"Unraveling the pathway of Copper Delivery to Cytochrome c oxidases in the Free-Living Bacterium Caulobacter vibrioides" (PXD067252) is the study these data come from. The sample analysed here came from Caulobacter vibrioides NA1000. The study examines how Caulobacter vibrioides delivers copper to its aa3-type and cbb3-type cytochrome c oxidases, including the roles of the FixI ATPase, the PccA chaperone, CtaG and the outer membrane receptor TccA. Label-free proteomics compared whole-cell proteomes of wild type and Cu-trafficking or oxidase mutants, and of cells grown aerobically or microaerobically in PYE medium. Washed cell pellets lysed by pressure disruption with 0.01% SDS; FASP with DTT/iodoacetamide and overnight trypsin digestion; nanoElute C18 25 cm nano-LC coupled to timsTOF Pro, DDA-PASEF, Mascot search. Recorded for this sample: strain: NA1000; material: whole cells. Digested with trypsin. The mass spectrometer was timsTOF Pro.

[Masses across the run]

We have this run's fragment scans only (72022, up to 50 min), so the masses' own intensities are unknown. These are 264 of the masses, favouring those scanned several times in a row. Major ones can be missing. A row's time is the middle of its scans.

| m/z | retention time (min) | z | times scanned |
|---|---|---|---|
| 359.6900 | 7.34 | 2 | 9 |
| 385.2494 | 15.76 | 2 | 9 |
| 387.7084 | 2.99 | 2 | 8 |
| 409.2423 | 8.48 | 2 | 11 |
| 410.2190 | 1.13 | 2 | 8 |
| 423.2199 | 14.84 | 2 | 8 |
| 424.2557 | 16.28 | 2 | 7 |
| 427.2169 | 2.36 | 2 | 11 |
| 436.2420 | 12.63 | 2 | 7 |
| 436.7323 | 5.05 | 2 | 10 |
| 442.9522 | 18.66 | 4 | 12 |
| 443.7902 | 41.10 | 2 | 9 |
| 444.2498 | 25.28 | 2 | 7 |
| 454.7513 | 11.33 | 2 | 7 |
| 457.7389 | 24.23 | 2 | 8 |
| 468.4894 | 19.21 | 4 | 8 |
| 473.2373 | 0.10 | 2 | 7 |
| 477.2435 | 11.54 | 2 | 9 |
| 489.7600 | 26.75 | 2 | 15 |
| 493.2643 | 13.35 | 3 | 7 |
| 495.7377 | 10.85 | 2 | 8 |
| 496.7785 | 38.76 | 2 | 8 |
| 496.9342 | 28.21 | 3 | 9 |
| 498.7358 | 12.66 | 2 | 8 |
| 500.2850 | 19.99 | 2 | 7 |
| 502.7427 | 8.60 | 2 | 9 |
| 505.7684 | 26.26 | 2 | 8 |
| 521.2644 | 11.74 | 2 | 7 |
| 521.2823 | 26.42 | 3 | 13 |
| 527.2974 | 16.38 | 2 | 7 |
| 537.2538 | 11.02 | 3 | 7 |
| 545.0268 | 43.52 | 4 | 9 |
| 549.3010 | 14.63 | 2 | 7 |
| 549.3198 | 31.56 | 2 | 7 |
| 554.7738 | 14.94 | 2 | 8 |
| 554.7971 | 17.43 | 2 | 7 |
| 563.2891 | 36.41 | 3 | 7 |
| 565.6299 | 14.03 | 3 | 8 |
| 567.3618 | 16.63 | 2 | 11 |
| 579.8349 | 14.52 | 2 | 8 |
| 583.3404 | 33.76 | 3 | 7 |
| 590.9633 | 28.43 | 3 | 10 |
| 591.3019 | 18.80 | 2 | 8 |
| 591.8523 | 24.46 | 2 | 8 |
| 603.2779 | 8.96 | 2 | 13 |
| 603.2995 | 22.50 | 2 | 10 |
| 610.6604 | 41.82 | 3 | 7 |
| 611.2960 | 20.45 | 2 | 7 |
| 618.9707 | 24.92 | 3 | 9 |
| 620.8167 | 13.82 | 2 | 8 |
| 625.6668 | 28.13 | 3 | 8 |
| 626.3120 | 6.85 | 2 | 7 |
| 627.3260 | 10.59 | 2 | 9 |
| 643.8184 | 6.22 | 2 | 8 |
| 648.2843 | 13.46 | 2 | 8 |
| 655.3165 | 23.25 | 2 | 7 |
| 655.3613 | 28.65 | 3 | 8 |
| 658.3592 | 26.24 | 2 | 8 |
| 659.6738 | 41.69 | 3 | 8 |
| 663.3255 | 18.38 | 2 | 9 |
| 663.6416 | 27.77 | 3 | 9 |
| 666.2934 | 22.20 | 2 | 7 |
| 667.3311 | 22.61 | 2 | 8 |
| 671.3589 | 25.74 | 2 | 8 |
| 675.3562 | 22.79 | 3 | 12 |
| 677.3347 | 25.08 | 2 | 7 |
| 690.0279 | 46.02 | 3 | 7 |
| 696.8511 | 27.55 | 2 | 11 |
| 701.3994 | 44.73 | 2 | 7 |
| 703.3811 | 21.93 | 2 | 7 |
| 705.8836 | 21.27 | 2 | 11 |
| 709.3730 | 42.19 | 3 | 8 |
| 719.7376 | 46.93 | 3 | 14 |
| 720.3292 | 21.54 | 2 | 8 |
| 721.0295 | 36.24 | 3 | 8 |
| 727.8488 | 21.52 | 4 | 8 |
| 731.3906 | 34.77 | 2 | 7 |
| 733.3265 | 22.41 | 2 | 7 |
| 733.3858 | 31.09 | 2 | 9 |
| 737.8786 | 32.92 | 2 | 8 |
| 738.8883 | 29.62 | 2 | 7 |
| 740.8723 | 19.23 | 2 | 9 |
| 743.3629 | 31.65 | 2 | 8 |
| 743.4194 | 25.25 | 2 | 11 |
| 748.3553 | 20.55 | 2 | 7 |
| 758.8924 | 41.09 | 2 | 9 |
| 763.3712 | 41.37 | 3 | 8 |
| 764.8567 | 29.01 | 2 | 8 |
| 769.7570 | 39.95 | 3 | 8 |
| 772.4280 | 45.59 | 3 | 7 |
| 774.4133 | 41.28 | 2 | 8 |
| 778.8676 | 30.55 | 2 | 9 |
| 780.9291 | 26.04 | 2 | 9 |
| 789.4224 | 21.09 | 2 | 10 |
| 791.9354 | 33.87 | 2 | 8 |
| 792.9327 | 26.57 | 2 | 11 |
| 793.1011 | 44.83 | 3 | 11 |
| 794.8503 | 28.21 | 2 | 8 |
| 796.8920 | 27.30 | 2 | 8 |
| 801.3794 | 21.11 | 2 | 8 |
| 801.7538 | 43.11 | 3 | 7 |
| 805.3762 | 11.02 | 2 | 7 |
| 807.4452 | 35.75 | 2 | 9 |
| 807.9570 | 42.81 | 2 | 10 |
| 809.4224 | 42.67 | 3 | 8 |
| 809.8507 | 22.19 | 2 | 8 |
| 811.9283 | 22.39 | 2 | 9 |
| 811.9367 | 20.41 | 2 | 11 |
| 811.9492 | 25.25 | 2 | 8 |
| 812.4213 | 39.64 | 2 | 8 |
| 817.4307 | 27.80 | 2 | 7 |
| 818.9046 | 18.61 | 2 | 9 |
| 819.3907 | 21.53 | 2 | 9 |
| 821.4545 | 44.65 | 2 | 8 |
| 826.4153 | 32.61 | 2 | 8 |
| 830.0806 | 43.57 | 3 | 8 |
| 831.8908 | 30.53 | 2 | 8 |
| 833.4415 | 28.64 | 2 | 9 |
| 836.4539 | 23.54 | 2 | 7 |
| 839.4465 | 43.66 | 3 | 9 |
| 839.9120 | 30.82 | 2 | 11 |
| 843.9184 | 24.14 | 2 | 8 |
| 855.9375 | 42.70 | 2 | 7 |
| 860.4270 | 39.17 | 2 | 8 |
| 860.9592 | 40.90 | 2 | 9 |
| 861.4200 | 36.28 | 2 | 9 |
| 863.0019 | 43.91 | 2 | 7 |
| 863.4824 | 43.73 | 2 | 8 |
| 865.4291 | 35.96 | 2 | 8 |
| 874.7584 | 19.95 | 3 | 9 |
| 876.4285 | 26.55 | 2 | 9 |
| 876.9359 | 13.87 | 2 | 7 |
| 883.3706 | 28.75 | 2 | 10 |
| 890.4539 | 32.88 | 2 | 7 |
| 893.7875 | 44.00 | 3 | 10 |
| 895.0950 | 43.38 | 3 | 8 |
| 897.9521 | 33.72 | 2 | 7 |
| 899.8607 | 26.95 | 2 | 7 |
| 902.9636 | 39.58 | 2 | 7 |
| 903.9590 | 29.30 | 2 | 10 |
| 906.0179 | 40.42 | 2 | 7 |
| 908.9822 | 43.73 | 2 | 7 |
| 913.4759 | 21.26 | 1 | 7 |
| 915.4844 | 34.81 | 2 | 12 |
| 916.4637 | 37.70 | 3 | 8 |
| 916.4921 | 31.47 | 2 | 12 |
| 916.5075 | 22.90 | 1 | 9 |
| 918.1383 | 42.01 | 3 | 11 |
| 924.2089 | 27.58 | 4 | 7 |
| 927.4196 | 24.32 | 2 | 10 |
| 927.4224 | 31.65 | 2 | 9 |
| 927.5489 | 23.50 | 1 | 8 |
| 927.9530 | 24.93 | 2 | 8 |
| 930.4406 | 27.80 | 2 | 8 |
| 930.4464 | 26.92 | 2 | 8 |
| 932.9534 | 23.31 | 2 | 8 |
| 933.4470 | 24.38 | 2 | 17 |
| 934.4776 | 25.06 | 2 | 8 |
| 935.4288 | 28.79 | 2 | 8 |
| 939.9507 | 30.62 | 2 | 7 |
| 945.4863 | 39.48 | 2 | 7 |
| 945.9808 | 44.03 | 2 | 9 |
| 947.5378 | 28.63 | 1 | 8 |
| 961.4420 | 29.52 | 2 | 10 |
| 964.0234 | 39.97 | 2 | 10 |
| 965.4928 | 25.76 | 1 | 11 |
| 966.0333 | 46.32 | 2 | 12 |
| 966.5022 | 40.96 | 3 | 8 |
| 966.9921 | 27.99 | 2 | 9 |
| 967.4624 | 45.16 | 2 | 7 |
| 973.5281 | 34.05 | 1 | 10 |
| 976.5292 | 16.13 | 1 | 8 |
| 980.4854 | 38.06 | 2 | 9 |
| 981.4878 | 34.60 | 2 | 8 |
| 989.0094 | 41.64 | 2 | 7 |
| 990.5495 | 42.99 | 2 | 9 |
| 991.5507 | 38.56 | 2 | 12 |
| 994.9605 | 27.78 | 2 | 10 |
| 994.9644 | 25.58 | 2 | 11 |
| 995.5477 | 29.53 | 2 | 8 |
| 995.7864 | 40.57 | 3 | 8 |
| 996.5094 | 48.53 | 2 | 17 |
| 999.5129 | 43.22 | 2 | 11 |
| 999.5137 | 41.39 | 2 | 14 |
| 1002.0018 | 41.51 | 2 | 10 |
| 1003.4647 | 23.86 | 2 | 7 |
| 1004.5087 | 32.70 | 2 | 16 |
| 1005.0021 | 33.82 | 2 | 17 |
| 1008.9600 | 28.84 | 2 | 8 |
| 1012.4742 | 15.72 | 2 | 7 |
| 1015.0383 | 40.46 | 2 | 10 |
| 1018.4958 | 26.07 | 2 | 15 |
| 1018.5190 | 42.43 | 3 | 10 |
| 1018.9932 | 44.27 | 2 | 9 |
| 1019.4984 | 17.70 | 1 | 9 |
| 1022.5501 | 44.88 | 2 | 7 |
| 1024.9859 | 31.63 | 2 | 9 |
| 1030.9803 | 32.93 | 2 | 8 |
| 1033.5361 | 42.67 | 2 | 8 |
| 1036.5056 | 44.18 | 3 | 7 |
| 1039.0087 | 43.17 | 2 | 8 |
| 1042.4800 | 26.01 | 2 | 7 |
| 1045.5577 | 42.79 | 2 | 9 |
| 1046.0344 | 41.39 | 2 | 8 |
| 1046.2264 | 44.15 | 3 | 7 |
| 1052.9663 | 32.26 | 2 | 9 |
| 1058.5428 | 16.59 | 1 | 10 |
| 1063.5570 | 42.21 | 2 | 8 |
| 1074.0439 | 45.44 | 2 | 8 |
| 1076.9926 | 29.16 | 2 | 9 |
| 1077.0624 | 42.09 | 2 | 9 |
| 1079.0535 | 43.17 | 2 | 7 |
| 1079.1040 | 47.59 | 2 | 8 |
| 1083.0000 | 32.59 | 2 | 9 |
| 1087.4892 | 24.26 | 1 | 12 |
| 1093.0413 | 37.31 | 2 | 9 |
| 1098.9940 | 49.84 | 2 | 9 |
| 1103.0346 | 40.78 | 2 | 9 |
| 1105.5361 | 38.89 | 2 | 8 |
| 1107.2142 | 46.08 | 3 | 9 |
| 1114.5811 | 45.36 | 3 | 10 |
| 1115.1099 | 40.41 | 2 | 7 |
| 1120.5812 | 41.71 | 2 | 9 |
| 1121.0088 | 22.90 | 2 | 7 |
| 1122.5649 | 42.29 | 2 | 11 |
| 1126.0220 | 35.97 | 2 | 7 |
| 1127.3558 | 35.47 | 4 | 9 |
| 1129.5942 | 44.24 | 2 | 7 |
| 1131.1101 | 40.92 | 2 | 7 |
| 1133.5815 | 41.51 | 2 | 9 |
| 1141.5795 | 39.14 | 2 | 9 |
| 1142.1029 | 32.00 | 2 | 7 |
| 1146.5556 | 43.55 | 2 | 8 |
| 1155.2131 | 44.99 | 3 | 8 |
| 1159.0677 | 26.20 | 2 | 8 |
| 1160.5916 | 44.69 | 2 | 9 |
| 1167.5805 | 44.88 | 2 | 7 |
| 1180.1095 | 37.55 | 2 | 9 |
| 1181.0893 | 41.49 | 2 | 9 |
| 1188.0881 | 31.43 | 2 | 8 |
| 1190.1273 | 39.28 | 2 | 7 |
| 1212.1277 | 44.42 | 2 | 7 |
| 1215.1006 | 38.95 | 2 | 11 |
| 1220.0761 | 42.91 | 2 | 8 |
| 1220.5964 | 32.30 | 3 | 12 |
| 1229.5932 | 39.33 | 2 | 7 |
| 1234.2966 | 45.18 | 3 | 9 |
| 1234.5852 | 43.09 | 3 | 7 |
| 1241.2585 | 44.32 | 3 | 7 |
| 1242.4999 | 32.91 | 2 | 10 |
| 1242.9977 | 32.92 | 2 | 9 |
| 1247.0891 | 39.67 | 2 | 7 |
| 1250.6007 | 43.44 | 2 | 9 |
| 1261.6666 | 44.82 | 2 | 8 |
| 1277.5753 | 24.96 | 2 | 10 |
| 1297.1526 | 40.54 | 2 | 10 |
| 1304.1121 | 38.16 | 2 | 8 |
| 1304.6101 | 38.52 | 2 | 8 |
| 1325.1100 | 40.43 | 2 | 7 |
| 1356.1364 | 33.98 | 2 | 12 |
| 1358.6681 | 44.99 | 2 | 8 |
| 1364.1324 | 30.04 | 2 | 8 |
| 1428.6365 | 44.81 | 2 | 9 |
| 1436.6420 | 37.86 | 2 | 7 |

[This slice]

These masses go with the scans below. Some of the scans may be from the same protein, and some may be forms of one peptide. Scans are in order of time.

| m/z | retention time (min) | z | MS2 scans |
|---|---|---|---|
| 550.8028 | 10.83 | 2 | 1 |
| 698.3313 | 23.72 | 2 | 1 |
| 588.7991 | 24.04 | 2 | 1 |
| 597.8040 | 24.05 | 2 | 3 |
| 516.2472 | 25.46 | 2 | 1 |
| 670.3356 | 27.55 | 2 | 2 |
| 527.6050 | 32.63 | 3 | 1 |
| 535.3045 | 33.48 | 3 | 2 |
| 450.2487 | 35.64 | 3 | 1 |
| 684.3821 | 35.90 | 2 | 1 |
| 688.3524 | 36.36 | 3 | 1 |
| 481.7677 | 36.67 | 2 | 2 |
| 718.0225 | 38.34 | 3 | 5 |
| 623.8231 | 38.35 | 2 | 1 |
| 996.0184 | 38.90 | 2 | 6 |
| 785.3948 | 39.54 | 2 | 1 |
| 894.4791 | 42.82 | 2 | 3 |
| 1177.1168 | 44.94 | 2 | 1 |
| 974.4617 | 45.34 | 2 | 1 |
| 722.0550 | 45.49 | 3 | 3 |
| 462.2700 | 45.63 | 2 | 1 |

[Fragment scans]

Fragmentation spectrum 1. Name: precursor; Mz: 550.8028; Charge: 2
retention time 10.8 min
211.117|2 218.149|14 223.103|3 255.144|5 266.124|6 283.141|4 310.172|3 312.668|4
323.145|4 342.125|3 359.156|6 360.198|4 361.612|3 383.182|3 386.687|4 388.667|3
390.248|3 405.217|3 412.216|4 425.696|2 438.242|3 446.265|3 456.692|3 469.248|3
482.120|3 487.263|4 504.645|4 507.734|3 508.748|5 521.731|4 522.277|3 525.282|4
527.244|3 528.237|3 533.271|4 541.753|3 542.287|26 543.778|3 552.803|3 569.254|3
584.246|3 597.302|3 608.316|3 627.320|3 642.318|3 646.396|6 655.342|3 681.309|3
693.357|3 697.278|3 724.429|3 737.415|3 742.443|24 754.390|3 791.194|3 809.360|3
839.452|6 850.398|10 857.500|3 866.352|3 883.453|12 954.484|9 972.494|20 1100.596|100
Fragment matches: y2 = 218.149 | y4 = 446.265 | y7 = 742.443 | y9 = 972.494 | b3 = 359.156 | b5 = 527.244 | b6 = 655.342 | b8 = 883.453 | b9 = 954.484 | y7-H2O = 724.429 | y8-H2O = 839.452 | b3-NH3 = 342.125 | p-NH3 2+ = 542.287 | p = 1100.596 | internal-DPAK = 412.216
First choice: KDDPAKVEAK (0.99)

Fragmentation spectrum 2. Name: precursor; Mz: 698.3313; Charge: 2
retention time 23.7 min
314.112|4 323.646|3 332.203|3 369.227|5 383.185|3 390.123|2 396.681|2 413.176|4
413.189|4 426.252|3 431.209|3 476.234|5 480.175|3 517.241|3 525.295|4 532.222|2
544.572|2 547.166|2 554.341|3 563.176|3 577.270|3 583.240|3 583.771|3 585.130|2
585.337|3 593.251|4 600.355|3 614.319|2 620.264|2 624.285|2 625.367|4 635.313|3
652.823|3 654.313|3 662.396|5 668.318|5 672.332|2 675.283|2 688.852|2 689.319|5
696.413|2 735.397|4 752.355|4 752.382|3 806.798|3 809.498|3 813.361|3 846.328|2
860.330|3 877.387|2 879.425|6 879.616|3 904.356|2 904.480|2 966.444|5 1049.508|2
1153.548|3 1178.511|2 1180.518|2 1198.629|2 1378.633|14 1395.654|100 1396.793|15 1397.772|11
Fragment matches: y4 = 476.234 | y7 = 879.425 | y8 = 966.444 | b4 = 517.241 | b6 2+ = 396.681 | b9 = 1178.511 | y7-H2O 2+ = 431.209 | b3-NH3 = 413.176 | p-H2O 2+ = 689.319 | p = 1395.654
First choice: KDWSQFQEEAK (0.90)

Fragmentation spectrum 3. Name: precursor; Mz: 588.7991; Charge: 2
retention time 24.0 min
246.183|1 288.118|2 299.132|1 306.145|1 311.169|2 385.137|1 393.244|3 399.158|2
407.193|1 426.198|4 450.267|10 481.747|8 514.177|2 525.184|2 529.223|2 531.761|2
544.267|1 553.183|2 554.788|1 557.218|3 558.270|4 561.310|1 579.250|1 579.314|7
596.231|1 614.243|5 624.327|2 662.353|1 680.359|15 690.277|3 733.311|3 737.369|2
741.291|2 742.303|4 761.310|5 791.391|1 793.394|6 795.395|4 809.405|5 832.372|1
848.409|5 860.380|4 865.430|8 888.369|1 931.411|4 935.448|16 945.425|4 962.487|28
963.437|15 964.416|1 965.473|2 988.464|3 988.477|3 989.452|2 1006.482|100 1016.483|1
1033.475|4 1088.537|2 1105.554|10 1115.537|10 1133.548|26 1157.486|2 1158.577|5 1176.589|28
Fragment matches: y2 = 246.183 | y3 = 393.244 | y4 = 450.267 | y5 = 579.314 | y6 = 680.359 | y7 = 809.405 | y9 = 935.448 | y10 = 1006.482 | y11 = 1105.554 | b4 = 311.169 | b10 = 931.411 | y5-H2O = 561.310 | y6-H2O = 662.353 | y7-H2O = 791.391 | y8-H2O = 848.409 | y10-H2O = 988.477 | y10-NH3 = 989.452 | y11-NH3 = 1088.537 | y11-H2O 2+ = 544.267 | p = 1176.589 | internal-GET = 288.118
First choice: AVAS(-h2o)GETEGFVK (0.45) or AVASGE(-h2o)TEGFVK (0.30)
The fragments leave the site open.

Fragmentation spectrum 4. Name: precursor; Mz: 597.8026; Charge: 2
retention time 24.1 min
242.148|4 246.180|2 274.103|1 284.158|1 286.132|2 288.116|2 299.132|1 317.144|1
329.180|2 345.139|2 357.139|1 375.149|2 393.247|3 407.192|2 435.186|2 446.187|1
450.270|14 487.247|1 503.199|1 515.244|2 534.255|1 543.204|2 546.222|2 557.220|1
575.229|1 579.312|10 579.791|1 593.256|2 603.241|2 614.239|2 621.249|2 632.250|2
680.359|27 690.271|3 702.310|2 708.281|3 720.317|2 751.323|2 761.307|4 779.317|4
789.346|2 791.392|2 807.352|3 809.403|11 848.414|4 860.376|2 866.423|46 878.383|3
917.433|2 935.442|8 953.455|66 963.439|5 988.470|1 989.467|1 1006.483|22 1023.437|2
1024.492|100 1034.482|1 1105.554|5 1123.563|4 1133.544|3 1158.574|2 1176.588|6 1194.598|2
Fragment matches: y2 = 246.180 | y3 = 393.247 | y4 = 450.270 | y5 = 579.312 | y6 = 680.359 | y7 = 809.403 | y8 = 866.423 | y9 = 953.455 | y10 = 1024.492 | y11 = 1123.563 | b3 = 242.148 | b4 = 329.180 | b6 = 515.244 | y7-H2O = 791.392 | y8-H2O = 848.414 | y9-H2O = 935.442 | y10-H2O = 1006.483 | y11-H2O = 1105.554 | a6 = 487.247 | p = 1194.598 | internal-SGE = 274.103 | internal-GET = 288.116 | internal-ASGE = 345.139 | internal-SGET = 375.149 | internal-TEGF = 435.186
First choice: AVASGETEGFVK (0.99)

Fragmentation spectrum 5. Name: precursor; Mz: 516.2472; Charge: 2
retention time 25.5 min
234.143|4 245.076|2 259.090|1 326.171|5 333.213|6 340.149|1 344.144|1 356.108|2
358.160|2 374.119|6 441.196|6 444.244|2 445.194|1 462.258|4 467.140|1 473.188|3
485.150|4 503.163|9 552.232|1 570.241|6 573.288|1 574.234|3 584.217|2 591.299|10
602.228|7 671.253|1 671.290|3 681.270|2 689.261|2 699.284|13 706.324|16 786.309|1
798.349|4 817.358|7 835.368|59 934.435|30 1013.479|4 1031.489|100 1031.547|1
Fragment matches: y2 = 234.143 | y3 = 333.213 | y4 = 462.258 | y5 = 591.299 | y6 = 706.324 | y7 = 835.368 | y8 = 934.435 | b3 = 326.171 | b4 = 441.196 | b5 = 570.241 | b6 = 699.284 | b7 = 798.349 | y4-H2O = 444.244 | y5-H2O = 573.288 | y7-H2O = 817.358 | b5-H2O = 552.232 | b6-H2O = 681.270 | a6 = 671.290 | p = 1031.489 | internal-ED = 245.076 | internal-EEV-H2O = 340.149 | internal-VED = 344.144 | internal-EDE-H2O = 356.108 | internal-EEV = 358.160 | internal-EDE = 374.119 | internal-EEVS = 445.194 | internal-VEDE = 473.188 | internal-EDEE = 503.163
First choice: PVEDEEVSK (0.99)

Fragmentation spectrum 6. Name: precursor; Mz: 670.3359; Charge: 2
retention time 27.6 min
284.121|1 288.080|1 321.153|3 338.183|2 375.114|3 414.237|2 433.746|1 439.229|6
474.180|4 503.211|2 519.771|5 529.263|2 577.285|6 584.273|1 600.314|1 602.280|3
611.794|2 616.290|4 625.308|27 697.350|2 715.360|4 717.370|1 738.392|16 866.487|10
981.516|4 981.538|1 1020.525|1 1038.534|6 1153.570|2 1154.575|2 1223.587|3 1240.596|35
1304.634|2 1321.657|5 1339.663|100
Fragment matches: y2 = 338.183 | y3 = 439.229 | y4 = 625.308 | y5 = 738.392 | y6 = 866.487 | y6 2+ = 433.746 | y7 = 981.516 | y8 = 1038.534 | y8 2+ = 519.771 | y9 = 1153.570 | y9 2+ = 577.285 | y10 = 1240.596 | b5 = 474.180 | b6 = 602.280 | b7 = 715.360 | y2-NH3 = 321.153 | y8-H2O = 1020.525 | y10-H2O 2+ = 611.794 | b3-H2O = 284.121 | b6-H2O = 584.273 | b7-H2O = 697.350 | p = 1339.663 | internal-DGD = 288.080 | internal-SDGD = 375.114 | internal-GDKI = 414.237 | y9 13C = 1154.575
First choice: VSDGDKIWTYR (0.99)

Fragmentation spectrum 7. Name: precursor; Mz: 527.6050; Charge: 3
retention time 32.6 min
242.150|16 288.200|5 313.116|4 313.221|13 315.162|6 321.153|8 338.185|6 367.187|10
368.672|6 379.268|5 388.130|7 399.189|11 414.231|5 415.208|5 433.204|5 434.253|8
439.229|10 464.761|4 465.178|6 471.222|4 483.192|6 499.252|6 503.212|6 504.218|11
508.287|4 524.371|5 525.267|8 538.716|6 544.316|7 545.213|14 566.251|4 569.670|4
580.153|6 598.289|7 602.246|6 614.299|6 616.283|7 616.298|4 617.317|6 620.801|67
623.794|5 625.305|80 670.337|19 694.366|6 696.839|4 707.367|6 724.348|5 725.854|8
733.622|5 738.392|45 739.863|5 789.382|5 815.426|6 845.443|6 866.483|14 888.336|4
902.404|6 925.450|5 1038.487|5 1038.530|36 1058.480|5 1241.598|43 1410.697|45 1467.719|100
Compared with scan 6, the neutral mass is about 241.14 Da heavier. The peaks in common include scan 6's y2, y3, y4, y5, y6 and y8.
Fragment matches: y2 = 338.185 | y3 = 439.229 | y4 = 625.305 | y5 = 738.392 | y6 = 866.483 | y8 = 1038.530 | y10 2+ = 620.801 | y11 2+ = 670.337 | y12 = 1410.697 | y13 = 1467.719 | b3 = 242.150 | y2-NH3 = 321.153 | y12-H2O 2+ = 696.839 | y13-NH3 2+ = 725.854 | b6-H2O = 525.267 | internal-GDKI = 414.231
First choice: IGAVSDGDKIWTYR (0.99)

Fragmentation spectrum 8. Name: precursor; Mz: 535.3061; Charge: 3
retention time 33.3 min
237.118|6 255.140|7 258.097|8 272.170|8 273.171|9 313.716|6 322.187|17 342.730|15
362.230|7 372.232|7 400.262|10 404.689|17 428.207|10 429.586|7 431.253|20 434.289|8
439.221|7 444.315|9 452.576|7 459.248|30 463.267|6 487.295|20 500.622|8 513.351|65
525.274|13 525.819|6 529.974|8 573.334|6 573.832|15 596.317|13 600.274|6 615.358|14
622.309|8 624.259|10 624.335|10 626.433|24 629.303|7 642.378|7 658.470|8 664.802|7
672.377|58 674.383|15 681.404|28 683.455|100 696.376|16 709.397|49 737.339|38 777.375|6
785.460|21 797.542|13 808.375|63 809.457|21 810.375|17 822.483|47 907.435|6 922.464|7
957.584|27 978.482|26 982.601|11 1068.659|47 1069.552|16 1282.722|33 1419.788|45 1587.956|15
Fragment matches: y2 = 272.170 | y3 = 400.262 | y4 = 513.351 | y5 = 626.433 | y5 2+ = 313.716 | y6 = 683.455 | y8 2+ = 434.289 | y9 = 982.601 | y10 2+ = 573.334 | y11 = 1282.722 | y12 = 1419.788 | b3 = 322.187 | b4 = 459.248 | b5 = 622.309 | b6 = 737.339 | b7 = 808.375 | b7 2+ = 404.689 | b9 = 978.482 | y2-NH3 = 255.140 | a4 = 431.253
First choice: ALHHYDAIGLLKPR (0.99)

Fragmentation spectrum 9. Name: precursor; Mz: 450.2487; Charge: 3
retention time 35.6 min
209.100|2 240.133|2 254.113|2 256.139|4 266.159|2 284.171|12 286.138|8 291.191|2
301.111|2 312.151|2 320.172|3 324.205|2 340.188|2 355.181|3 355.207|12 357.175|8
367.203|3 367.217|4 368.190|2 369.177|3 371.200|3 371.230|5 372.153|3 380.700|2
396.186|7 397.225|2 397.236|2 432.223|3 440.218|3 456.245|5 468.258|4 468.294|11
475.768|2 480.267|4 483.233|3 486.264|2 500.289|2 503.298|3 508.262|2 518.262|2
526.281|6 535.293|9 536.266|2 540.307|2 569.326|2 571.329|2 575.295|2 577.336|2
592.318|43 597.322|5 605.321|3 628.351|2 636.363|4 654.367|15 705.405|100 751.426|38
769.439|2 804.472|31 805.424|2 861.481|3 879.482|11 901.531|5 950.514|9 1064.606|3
Fragment matches: y2 = 284.171 | y3 = 355.207 | y4 = 468.294 | y5 = 654.367 | y6 = 751.426 | y8 = 879.482 | y9 = 950.514 | y9 2+ = 475.768 | b3 = 286.138 | y2-H2O = 266.159 | y7-NH3 = 805.424 | internal-GDIA = 357.175 | internal-PWL = 397.225 | internal-APWL = 468.258 | internal-WLAH = 508.262 | internal-PWLAH = 605.321
First choice: IGDIAGAPWLAHK (0.99)

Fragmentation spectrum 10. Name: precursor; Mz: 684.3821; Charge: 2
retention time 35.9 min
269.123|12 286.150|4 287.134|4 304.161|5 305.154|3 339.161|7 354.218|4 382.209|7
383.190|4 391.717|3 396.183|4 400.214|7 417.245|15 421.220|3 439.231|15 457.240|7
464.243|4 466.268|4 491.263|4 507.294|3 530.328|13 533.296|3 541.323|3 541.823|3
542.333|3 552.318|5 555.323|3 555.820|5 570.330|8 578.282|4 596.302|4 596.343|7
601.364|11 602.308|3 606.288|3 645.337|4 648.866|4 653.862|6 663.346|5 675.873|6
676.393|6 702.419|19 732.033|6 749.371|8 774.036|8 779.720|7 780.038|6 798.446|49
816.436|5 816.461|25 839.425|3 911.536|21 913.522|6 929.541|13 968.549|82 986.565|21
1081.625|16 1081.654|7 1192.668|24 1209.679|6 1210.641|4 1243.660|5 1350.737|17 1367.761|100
Fragment matches: y2 = 304.161 | y3 = 417.245 | y4 = 530.328 | y5 = 601.364 | y7 = 798.446 | y8 = 911.536 | y9 = 968.549 | y10 = 1081.625 | y10 2+ = 541.323 | y11 = 1209.679 | y12 2+ = 648.866 | b3 = 287.134 | b4 = 400.214 | b5 = 457.240 | b6 = 570.330 | y2-H2O = 286.150 | y11-NH3 = 1192.668 | y11-H2O 2+ = 596.343 | b3-H2O = 269.123 | b4-H2O = 382.209 | b4-NH3 = 383.190 | b5-H2O = 439.231 | b6-H2O = 552.318 | p-NH3 2+ = 675.873 | p = 1367.761 | y10 2+ 13C = 541.823
First choice: ASQLGLNT(-h2o)AIIER (0.35)

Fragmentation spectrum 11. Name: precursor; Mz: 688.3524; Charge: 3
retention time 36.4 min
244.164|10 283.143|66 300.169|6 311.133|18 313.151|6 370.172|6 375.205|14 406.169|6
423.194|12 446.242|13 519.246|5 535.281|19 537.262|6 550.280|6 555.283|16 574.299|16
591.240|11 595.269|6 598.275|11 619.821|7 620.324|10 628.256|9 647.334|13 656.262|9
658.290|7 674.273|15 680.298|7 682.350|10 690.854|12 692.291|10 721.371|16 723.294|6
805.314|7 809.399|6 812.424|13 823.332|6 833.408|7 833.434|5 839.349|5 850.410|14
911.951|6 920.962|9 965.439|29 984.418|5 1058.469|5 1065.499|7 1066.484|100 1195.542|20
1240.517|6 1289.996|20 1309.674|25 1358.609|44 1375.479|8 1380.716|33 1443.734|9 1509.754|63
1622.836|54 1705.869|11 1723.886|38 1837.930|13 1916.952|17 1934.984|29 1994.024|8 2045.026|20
Fragment matches: y5 = 555.283 | y11 2+ = 619.821 | y12 = 1309.674 | y13 = 1380.716 | y13 2+ = 690.854 | y14 = 1509.754 | y15 = 1622.836 | y16 = 1723.886 | y17 = 1837.930 | y18 = 1934.984 | y16-H2O = 1705.869 | y18-H2O = 1916.952 | b5-H2O = 423.194 | b6-NH3 = 537.262 | p-H2O 3+ = 682.350 | internal-PNT = 313.151 | internal-GPNT = 370.172 | y11 2+ 13C = 620.324
First choice: AGPNTIEAAVAGNWRPPADR (0.90)
Likely also present: YFTDEFQAMPK, 2+, precursor 688.81. Ions: y2 = 244.164 | y3 = 375.205 | y4 = 446.242 | y5 = 574.299 | y6 = 721.371 | y7 = 850.410 | y8 = 965.439 | y9 = 1066.484

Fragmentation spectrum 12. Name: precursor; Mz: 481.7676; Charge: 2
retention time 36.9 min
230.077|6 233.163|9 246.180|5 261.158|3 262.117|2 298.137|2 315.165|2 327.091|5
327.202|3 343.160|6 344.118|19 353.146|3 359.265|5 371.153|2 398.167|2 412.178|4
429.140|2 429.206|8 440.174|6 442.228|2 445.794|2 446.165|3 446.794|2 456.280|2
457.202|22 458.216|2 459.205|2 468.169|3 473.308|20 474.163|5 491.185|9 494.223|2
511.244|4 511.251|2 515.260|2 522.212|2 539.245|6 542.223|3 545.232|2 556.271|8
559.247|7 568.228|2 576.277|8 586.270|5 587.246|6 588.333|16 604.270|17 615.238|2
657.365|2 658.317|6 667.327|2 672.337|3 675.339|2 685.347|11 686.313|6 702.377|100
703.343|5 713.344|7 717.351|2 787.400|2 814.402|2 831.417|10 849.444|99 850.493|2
Fragment matches: y6 = 702.377 | y7 = 849.444 | b2 = 261.158 | b4 = 473.308 | b5 = 588.333 | y5-NH3 = 586.270 | y6-NH3 = 685.347 | y7-H2O = 831.417 | a2 = 233.163
First choice: LFVLDAER (0.85)

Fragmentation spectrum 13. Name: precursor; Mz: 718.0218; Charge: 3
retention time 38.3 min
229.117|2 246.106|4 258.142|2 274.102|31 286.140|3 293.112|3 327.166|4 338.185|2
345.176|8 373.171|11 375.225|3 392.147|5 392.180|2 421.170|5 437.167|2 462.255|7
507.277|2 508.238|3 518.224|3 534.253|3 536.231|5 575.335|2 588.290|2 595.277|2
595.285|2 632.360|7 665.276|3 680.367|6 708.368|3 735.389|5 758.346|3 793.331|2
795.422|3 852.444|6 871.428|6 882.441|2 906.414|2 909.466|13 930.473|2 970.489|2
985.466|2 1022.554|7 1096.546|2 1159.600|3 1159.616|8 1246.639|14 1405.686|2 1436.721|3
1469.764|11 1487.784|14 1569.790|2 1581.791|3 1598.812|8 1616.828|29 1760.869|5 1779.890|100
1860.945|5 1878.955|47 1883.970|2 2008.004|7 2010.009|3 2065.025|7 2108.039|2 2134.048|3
Fragment matches: y3 = 375.225 | y4 = 462.255 | y5 = 575.335 | y6 = 632.360 | y7 = 795.422 | y8 = 852.444 | y9 = 909.466 | y10 = 1022.554 | y11 = 1159.616 | y12 = 1246.639 | y13 2+ = 680.367 | y14 = 1487.784 | y15 = 1616.828 | y16 = 1779.890 | y17 = 1878.955 | y18 = 2008.004 | y19 = 2065.025 | b3 = 274.102 | b4 = 373.171 | b5 = 536.231 | b6 = 665.276 | b7 = 793.331 | b8 = 906.414 | y2-H2O = 258.142 | y14-H2O = 1469.764 | y14-H2O 2+ = 735.389 | y15-H2O = 1598.812 | y17-H2O = 1860.945 | b5-H2O = 518.224 | a3 = 246.106 | a4 = 345.176 | a5 = 508.238 | internal-EV = 229.117 | internal-GEV = 286.140 | internal-YE = 293.112 | internal-EVY = 392.180 | internal-YEQ = 421.170 | internal-YEQL = 534.253
First choice: SGEVYEQLSHLGGYGLSVEK (0.99)

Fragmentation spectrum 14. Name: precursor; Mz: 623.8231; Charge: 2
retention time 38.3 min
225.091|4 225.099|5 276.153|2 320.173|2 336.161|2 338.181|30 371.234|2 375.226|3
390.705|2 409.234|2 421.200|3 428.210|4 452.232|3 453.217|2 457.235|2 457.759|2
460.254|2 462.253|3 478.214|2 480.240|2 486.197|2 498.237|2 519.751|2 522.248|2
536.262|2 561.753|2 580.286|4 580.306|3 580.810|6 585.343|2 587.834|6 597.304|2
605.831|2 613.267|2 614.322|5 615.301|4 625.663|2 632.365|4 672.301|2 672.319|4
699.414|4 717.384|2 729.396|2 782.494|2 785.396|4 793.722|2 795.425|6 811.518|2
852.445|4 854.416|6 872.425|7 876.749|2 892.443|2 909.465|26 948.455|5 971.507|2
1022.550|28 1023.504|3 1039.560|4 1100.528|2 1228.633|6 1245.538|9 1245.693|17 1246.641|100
Compared with scan 13, this peptide measures about 905.41 Da lighter. Shared peaks include that scan's y3, y4, y6, y7, y8, y9 and y10.
Fragment matches: y2 = 276.153 | y3 = 375.226 | y4 = 462.253 | y6 = 632.365 | y7 = 795.425 | y8 = 852.445 | y9 = 909.465 | y10 = 1022.550 | y11 2+ = 580.306 | b2 = 225.099 | b3 = 338.181 | b5 = 452.232 | b7 = 672.319 | b8 = 785.396 | b9 = 872.425 | b10 = 971.507 | b11 = 1100.528 | y9-NH3 = 892.443 | b3-H2O = 320.173 | b9-H2O = 854.416 | p-NH3 2+ = 615.301 | p = 1246.641
First choice: SHLGGYGLSVEK (0.99)

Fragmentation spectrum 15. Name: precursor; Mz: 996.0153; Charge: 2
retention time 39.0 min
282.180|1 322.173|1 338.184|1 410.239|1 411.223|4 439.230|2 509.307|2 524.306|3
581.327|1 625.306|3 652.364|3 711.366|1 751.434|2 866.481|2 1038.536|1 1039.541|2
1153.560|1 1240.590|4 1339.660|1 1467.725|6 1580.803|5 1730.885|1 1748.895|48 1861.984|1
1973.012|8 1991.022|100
Compared with scan 7, this peptide measures about 410.22 Da heavier. Recurring here: scan 7's y2, y3, y4, y6, y8 and y13. Moved by the same mass: scan 7's b3 to 652.364 (b7 here).
Fragment matches: y2 = 338.184 | y3 = 439.230 | y4 = 625.306 | y6 = 866.481 | y8 = 1038.536 | y9 = 1153.560 | y10 = 1240.590 | y11 = 1339.660 | y13 = 1467.725 | y14 = 1580.803 | y16 = 1748.895 | y17 = 1861.984 | b4 = 411.223 | b5 = 524.306 | b6 = 581.327 | b7 = 652.364 | b8 = 751.434 | y16-H2O = 1730.885 | b3-H2O = 322.173 | p = 1991.022 | internal-IPA = 282.180 | internal-PAIGA = 410.239 | internal-PAIGAV = 509.307 | y8 13C = 1039.541
First choice: EIPAIGAVSDGDKIWTYR (0.99)

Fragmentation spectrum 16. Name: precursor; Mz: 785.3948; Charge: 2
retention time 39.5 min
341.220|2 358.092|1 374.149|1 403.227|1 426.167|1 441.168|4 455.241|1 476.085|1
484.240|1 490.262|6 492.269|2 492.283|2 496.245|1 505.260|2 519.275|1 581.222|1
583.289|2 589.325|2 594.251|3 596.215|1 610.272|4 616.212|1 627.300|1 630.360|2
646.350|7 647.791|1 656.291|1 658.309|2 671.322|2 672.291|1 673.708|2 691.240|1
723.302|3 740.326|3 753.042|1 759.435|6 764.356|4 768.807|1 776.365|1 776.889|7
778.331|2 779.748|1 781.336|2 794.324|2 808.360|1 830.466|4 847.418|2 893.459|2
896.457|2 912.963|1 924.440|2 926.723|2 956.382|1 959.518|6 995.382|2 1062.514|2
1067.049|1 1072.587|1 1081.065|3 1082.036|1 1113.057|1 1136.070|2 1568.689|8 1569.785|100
Fragment matches: y3 = 403.227 | y4 = 490.262 | y5 = 589.325 | y6 = 646.350 | y7 = 759.435 | y8 = 830.466 | y9 = 959.518 | y10 = 1072.587 | b4 = 441.168 | b7 = 740.326 | b9 = 924.440 | b6-NH3 = 594.251 | b7-NH3 = 723.302 | b8-NH3 = 794.324 | b11-H2O = 1062.514 | p-NH3 2+ = 776.889 | p = 1569.785 | internal-ALGV = 341.220
First choice: PNNDGLEALGVSLDR (0.99)

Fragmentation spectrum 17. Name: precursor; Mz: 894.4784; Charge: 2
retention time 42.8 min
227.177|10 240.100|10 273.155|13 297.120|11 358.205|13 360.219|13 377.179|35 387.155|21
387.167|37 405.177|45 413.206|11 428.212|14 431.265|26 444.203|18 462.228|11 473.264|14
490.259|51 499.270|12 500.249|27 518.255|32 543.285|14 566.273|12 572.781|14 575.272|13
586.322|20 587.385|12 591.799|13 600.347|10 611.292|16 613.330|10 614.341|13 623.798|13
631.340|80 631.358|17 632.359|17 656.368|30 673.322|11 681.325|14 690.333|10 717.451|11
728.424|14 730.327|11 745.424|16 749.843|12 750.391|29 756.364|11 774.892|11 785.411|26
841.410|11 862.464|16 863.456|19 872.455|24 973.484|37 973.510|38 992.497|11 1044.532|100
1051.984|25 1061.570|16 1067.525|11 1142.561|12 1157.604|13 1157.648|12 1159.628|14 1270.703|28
Fragment matches: y3 = 358.205 | y5 = 543.285 | y6 = 656.368 | y7 = 785.411 | y8 = 872.455 | y9 = 973.484 | y10 = 1044.532 | y11 = 1157.604 | y12 = 1270.703 | b4 = 405.177 | b5 = 518.255 | b6 = 631.340 | y8-NH3 2+ = 428.212 | b3-H2O = 240.100 | b4-H2O = 387.167 | b5-H2O = 500.249 | b6-H2O = 613.330 | a4 = 377.179 | internal-GFIL = 431.265 | internal-SEIN = 444.203
First choice: EAGFILIATSEINANPK (0.99)

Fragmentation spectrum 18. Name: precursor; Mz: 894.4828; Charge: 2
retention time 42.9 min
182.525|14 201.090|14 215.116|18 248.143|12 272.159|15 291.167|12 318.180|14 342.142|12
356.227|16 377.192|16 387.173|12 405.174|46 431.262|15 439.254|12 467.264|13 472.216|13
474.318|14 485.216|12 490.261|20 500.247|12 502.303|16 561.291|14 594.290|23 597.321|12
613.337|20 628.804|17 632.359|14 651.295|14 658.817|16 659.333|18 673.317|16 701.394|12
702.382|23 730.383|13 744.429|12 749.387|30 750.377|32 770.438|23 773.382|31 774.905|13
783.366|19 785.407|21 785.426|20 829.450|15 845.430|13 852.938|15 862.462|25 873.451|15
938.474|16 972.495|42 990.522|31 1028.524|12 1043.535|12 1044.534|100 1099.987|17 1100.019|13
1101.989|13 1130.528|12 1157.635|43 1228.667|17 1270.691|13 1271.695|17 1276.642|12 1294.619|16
Same precursor as scan 17 and at about the same time. The peaks in common include that scan's b4, y7, y10 and y12.
Fragment matches: y7 = 785.407 | y10 = 1044.534 | y11 = 1157.635 | y12 = 1270.691 | b2 = 201.090 | b4 = 405.174 | b7 = 744.429 | y15-H2O 2+ = 785.426 | b4-H2O = 387.173 | b5-H2O = 500.247 | b6-H2O = 613.337 | internal-GFI = 318.180 | internal-GFIL = 431.262 | y12 13C = 1271.695
First choice: EAGFILIATSEINANPK (0.90)

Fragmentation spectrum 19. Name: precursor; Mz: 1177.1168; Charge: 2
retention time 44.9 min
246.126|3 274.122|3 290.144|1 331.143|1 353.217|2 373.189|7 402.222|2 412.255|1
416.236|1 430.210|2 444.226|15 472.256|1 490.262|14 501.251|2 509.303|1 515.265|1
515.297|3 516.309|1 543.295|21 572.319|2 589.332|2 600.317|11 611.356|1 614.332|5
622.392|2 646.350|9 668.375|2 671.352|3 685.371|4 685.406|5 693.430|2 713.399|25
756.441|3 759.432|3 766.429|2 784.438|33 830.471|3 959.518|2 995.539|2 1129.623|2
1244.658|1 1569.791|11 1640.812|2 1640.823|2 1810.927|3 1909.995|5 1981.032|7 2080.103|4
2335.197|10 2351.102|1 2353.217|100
Against scan 16, this peptide measures about 783.44 Da heavier. Shared peaks include scan 16's y4, y5, y6, y7, y8 and y9.
Fragment matches: y2 = 290.144 | y4 = 490.262 | y5 = 589.332 | y6 = 646.350 | y7 = 759.432 | y8 = 830.471 | y9 = 959.518 | y11 = 1129.623 | y12 = 1244.658 | y15 = 1569.791 | y16 = 1640.823 | y18 = 1810.927 | y19 = 1909.995 | y20 = 1981.032 | y21 = 2080.103 | b2 = 274.122 | b3 = 373.189 | b4 = 444.226 | b5 = 543.295 | b6 = 600.317 | b7 = 713.399 | b8 = 784.438 | b10 = 995.539 | y4-H2O = 472.256 | b8-H2O = 766.429 | a2 = 246.126 | a4 = 416.236 | a5 = 515.297 | a6 = 572.319 | a7 = 685.406 | a8 = 756.441 | p = 2353.217
First choice: C(cam)IVAVGIAPNNDGLEALGVSLDR (0.99)

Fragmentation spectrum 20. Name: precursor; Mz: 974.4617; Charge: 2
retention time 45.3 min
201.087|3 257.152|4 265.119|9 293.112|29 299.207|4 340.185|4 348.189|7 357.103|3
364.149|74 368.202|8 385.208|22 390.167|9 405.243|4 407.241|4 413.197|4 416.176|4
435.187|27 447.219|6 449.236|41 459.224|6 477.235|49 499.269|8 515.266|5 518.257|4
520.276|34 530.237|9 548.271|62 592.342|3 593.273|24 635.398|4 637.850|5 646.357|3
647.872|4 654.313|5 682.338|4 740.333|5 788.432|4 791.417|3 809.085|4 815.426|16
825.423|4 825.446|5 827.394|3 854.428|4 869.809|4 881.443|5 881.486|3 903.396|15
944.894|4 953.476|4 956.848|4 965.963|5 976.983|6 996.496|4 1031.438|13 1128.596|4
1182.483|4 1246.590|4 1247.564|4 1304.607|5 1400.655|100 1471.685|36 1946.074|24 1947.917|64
Fragment matches: y5 = 593.273 | y6 = 740.333 | y7 = 903.396 | y10 = 1246.590 | y12 = 1400.655 | y13 = 1471.685 | b2 = 293.112 | b3 = 364.149 | b4 = 477.235 | b5 = 548.271 | b8 = 815.426 | b4-H2O = 459.224 | a2 = 265.119 | a4 = 449.236 | a5 = 520.276 | p-NH3 2+ = 965.963 | p = 1947.917 | internal-EA = 201.087 | internal-EAIA = 385.208 | internal-FSEA = 435.187
First choice: YEAIAPGLTEYFSEAMR (0.99)

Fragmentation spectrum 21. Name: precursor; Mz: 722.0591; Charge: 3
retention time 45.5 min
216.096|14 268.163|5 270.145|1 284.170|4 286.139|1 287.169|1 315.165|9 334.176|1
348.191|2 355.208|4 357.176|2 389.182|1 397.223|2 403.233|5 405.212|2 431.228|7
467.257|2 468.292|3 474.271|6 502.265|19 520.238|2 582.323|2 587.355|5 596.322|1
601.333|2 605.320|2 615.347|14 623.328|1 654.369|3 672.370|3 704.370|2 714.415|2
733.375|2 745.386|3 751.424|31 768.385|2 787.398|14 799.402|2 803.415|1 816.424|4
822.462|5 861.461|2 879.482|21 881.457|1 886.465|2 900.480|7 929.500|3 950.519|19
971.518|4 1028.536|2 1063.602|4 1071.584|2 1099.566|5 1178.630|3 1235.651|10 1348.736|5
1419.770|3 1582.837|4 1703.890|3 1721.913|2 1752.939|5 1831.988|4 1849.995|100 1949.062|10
Relative to scan 9, the neutral mass is about 815.43 Da heavier. Recurring here: scan 9's y2, y3, y4, y5, y6, y8 and y9.
Fragment matches: y2 = 284.170 | y3 = 355.208 | y4 = 468.292 | y5 = 654.369 | y6 = 751.424 | y7 = 822.462 | y8 = 879.482 | y9 = 950.519 | y10 = 1063.602 | y11 = 1178.630 | y12 = 1235.651 | y13 = 1348.736 | y14 = 1419.770 | y15 = 1582.837 | y17 = 1752.939 | y18 = 1849.995 | y19 = 1949.062 | b2 = 216.096 | b3 = 315.165 | b6 = 582.323 | b7 = 745.386 | b8 = 816.424 | b9 = 929.500 | y18-H2O = 1831.988 | b8-NH3 = 799.402 | a3 = 287.169 | internal-PGL = 268.163 | internal-IGD = 286.139 | internal-GLY = 334.176 | internal-LYA = 348.191 | internal-AIGD = 357.176 | internal-PWL = 397.223 | internal-GLYA = 405.212 | internal-PGLY = 431.228 | internal-PGLYA = 502.265 | internal-PWLAH = 605.320 | internal-PGLYAI = 615.347
First choice: TNVPGLYAIGDIAGAPWLAHK (0.99)

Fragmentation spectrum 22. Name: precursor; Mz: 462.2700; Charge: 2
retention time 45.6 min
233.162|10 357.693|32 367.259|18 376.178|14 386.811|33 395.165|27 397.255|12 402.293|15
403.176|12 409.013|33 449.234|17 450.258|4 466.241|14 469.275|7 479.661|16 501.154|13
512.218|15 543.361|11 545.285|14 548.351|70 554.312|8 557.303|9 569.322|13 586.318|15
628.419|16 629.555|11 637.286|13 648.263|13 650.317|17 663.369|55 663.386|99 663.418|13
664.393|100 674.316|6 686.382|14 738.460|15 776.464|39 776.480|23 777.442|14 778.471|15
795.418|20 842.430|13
Fragment matches: y4 = 548.351 | y5 = 663.386 | y6 = 776.464 | a2 = 233.162
First choice: FLDFLLR (0.90)

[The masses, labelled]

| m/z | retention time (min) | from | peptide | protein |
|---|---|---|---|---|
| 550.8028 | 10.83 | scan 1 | KDDPAKVEAK | Methyltransferase (A0A0H3C9K3) |
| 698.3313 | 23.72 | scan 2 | KDWSQFQEEAK | skgA |
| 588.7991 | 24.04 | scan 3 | AVAS(-h2o)GETEGFVK (only a guess) | Dihydrolipoyl dehydrogenase (A0A0H3C955), if the peptide is right |
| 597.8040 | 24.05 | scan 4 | AVASGETEGFVK | Dihydrolipoyl dehydrogenase (A0A0H3C955) |
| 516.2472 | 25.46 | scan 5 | PVEDEEVSK | Dihydrolipoyl dehydrogenase (A0A0H3C955) |
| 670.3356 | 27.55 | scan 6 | VSDGDKIWTYR | Dihydrolipoyl dehydrogenase (A0A0H3C955) |
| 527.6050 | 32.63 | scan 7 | IGAVSDGDKIWTYR | Dihydrolipoyl dehydrogenase (A0A0H3C955) |
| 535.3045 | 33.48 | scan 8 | ALHHYDAIGLLKPR | skgA |
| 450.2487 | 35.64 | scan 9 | IGDIAGAPWLAHK | Dihydrolipoyl dehydrogenase (A0A0H3C955) |
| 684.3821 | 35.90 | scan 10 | ASQLGLNT(-h2o)AIIER (only a guess) | Dihydrolipoyl dehydrogenase (A0A0H3C955), if the peptide is right |
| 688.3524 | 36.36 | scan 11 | AGPNTIEAAVAGNWRPPADR | Methyltransferase (A0A0H3C9K3) |
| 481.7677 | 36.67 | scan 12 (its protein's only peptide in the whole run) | LFVLDAER | DUF1778 domain-containing protein (A0A290MZS6) (rests on one peptide) |
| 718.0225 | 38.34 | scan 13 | SGEVYEQLSHLGGYGLSVEK | Dihydrolipoyl dehydrogenase (A0A0H3C955) |
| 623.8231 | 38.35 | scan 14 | SHLGGYGLSVEK | Dihydrolipoyl dehydrogenase (A0A0H3C955) |
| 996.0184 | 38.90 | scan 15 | EIPAIGAVSDGDKIWTYR | Dihydrolipoyl dehydrogenase (A0A0H3C955) |
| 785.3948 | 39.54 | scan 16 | PNNDGLEALGVSLDR | Dihydrolipoyl dehydrogenase (A0A0H3C955) |
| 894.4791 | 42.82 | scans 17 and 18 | EAGFILIATSEINANPK | Methyltransferase (A0A0H3C9K3) |
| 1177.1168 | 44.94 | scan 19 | C(cam)IVAVGIAPNNDGLEALGVSLDR | Dihydrolipoyl dehydrogenase (A0A0H3C955) |
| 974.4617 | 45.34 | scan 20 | YEAIAPGLTEYFSEAMR | skgA |
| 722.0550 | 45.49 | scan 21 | TNVPGLYAIGDIAGAPWLAHK | Dihydrolipoyl dehydrogenase (A0A0H3C955) |
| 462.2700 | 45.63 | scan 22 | FLDFLLR | Nucleotidyltransferase-like domain-containing protein (A0A0H3C579) |

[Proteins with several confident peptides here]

- Scans 1, 11, 17 and 18: 3 peptides of Methyltransferase (CCNA_02339, A0A0H3C9K3). These scans cover residues 28-37, 42-61 and 231-247 of its 298 residues.
- Scans 2, 8 and 20: 3 peptides of HTH-type transcriptional regulator SkgA (skgA, B8H172). These scans cover residues 19-32, 161-171 and 233-249 of its 255 residues.
- Scans 4, 5, 6, 7, 9, 13, 14, 15, 16, 19 and 21: 11 peptides of Dihydrolipoyl dehydrogenase (CCNA_01805, A0A0H3C955). These scans cover residues 56-75, 152-169, 215-223, 270-292, 303-323 and 387-398 of its 466 residues. Scans 3 and 10 may belong here too.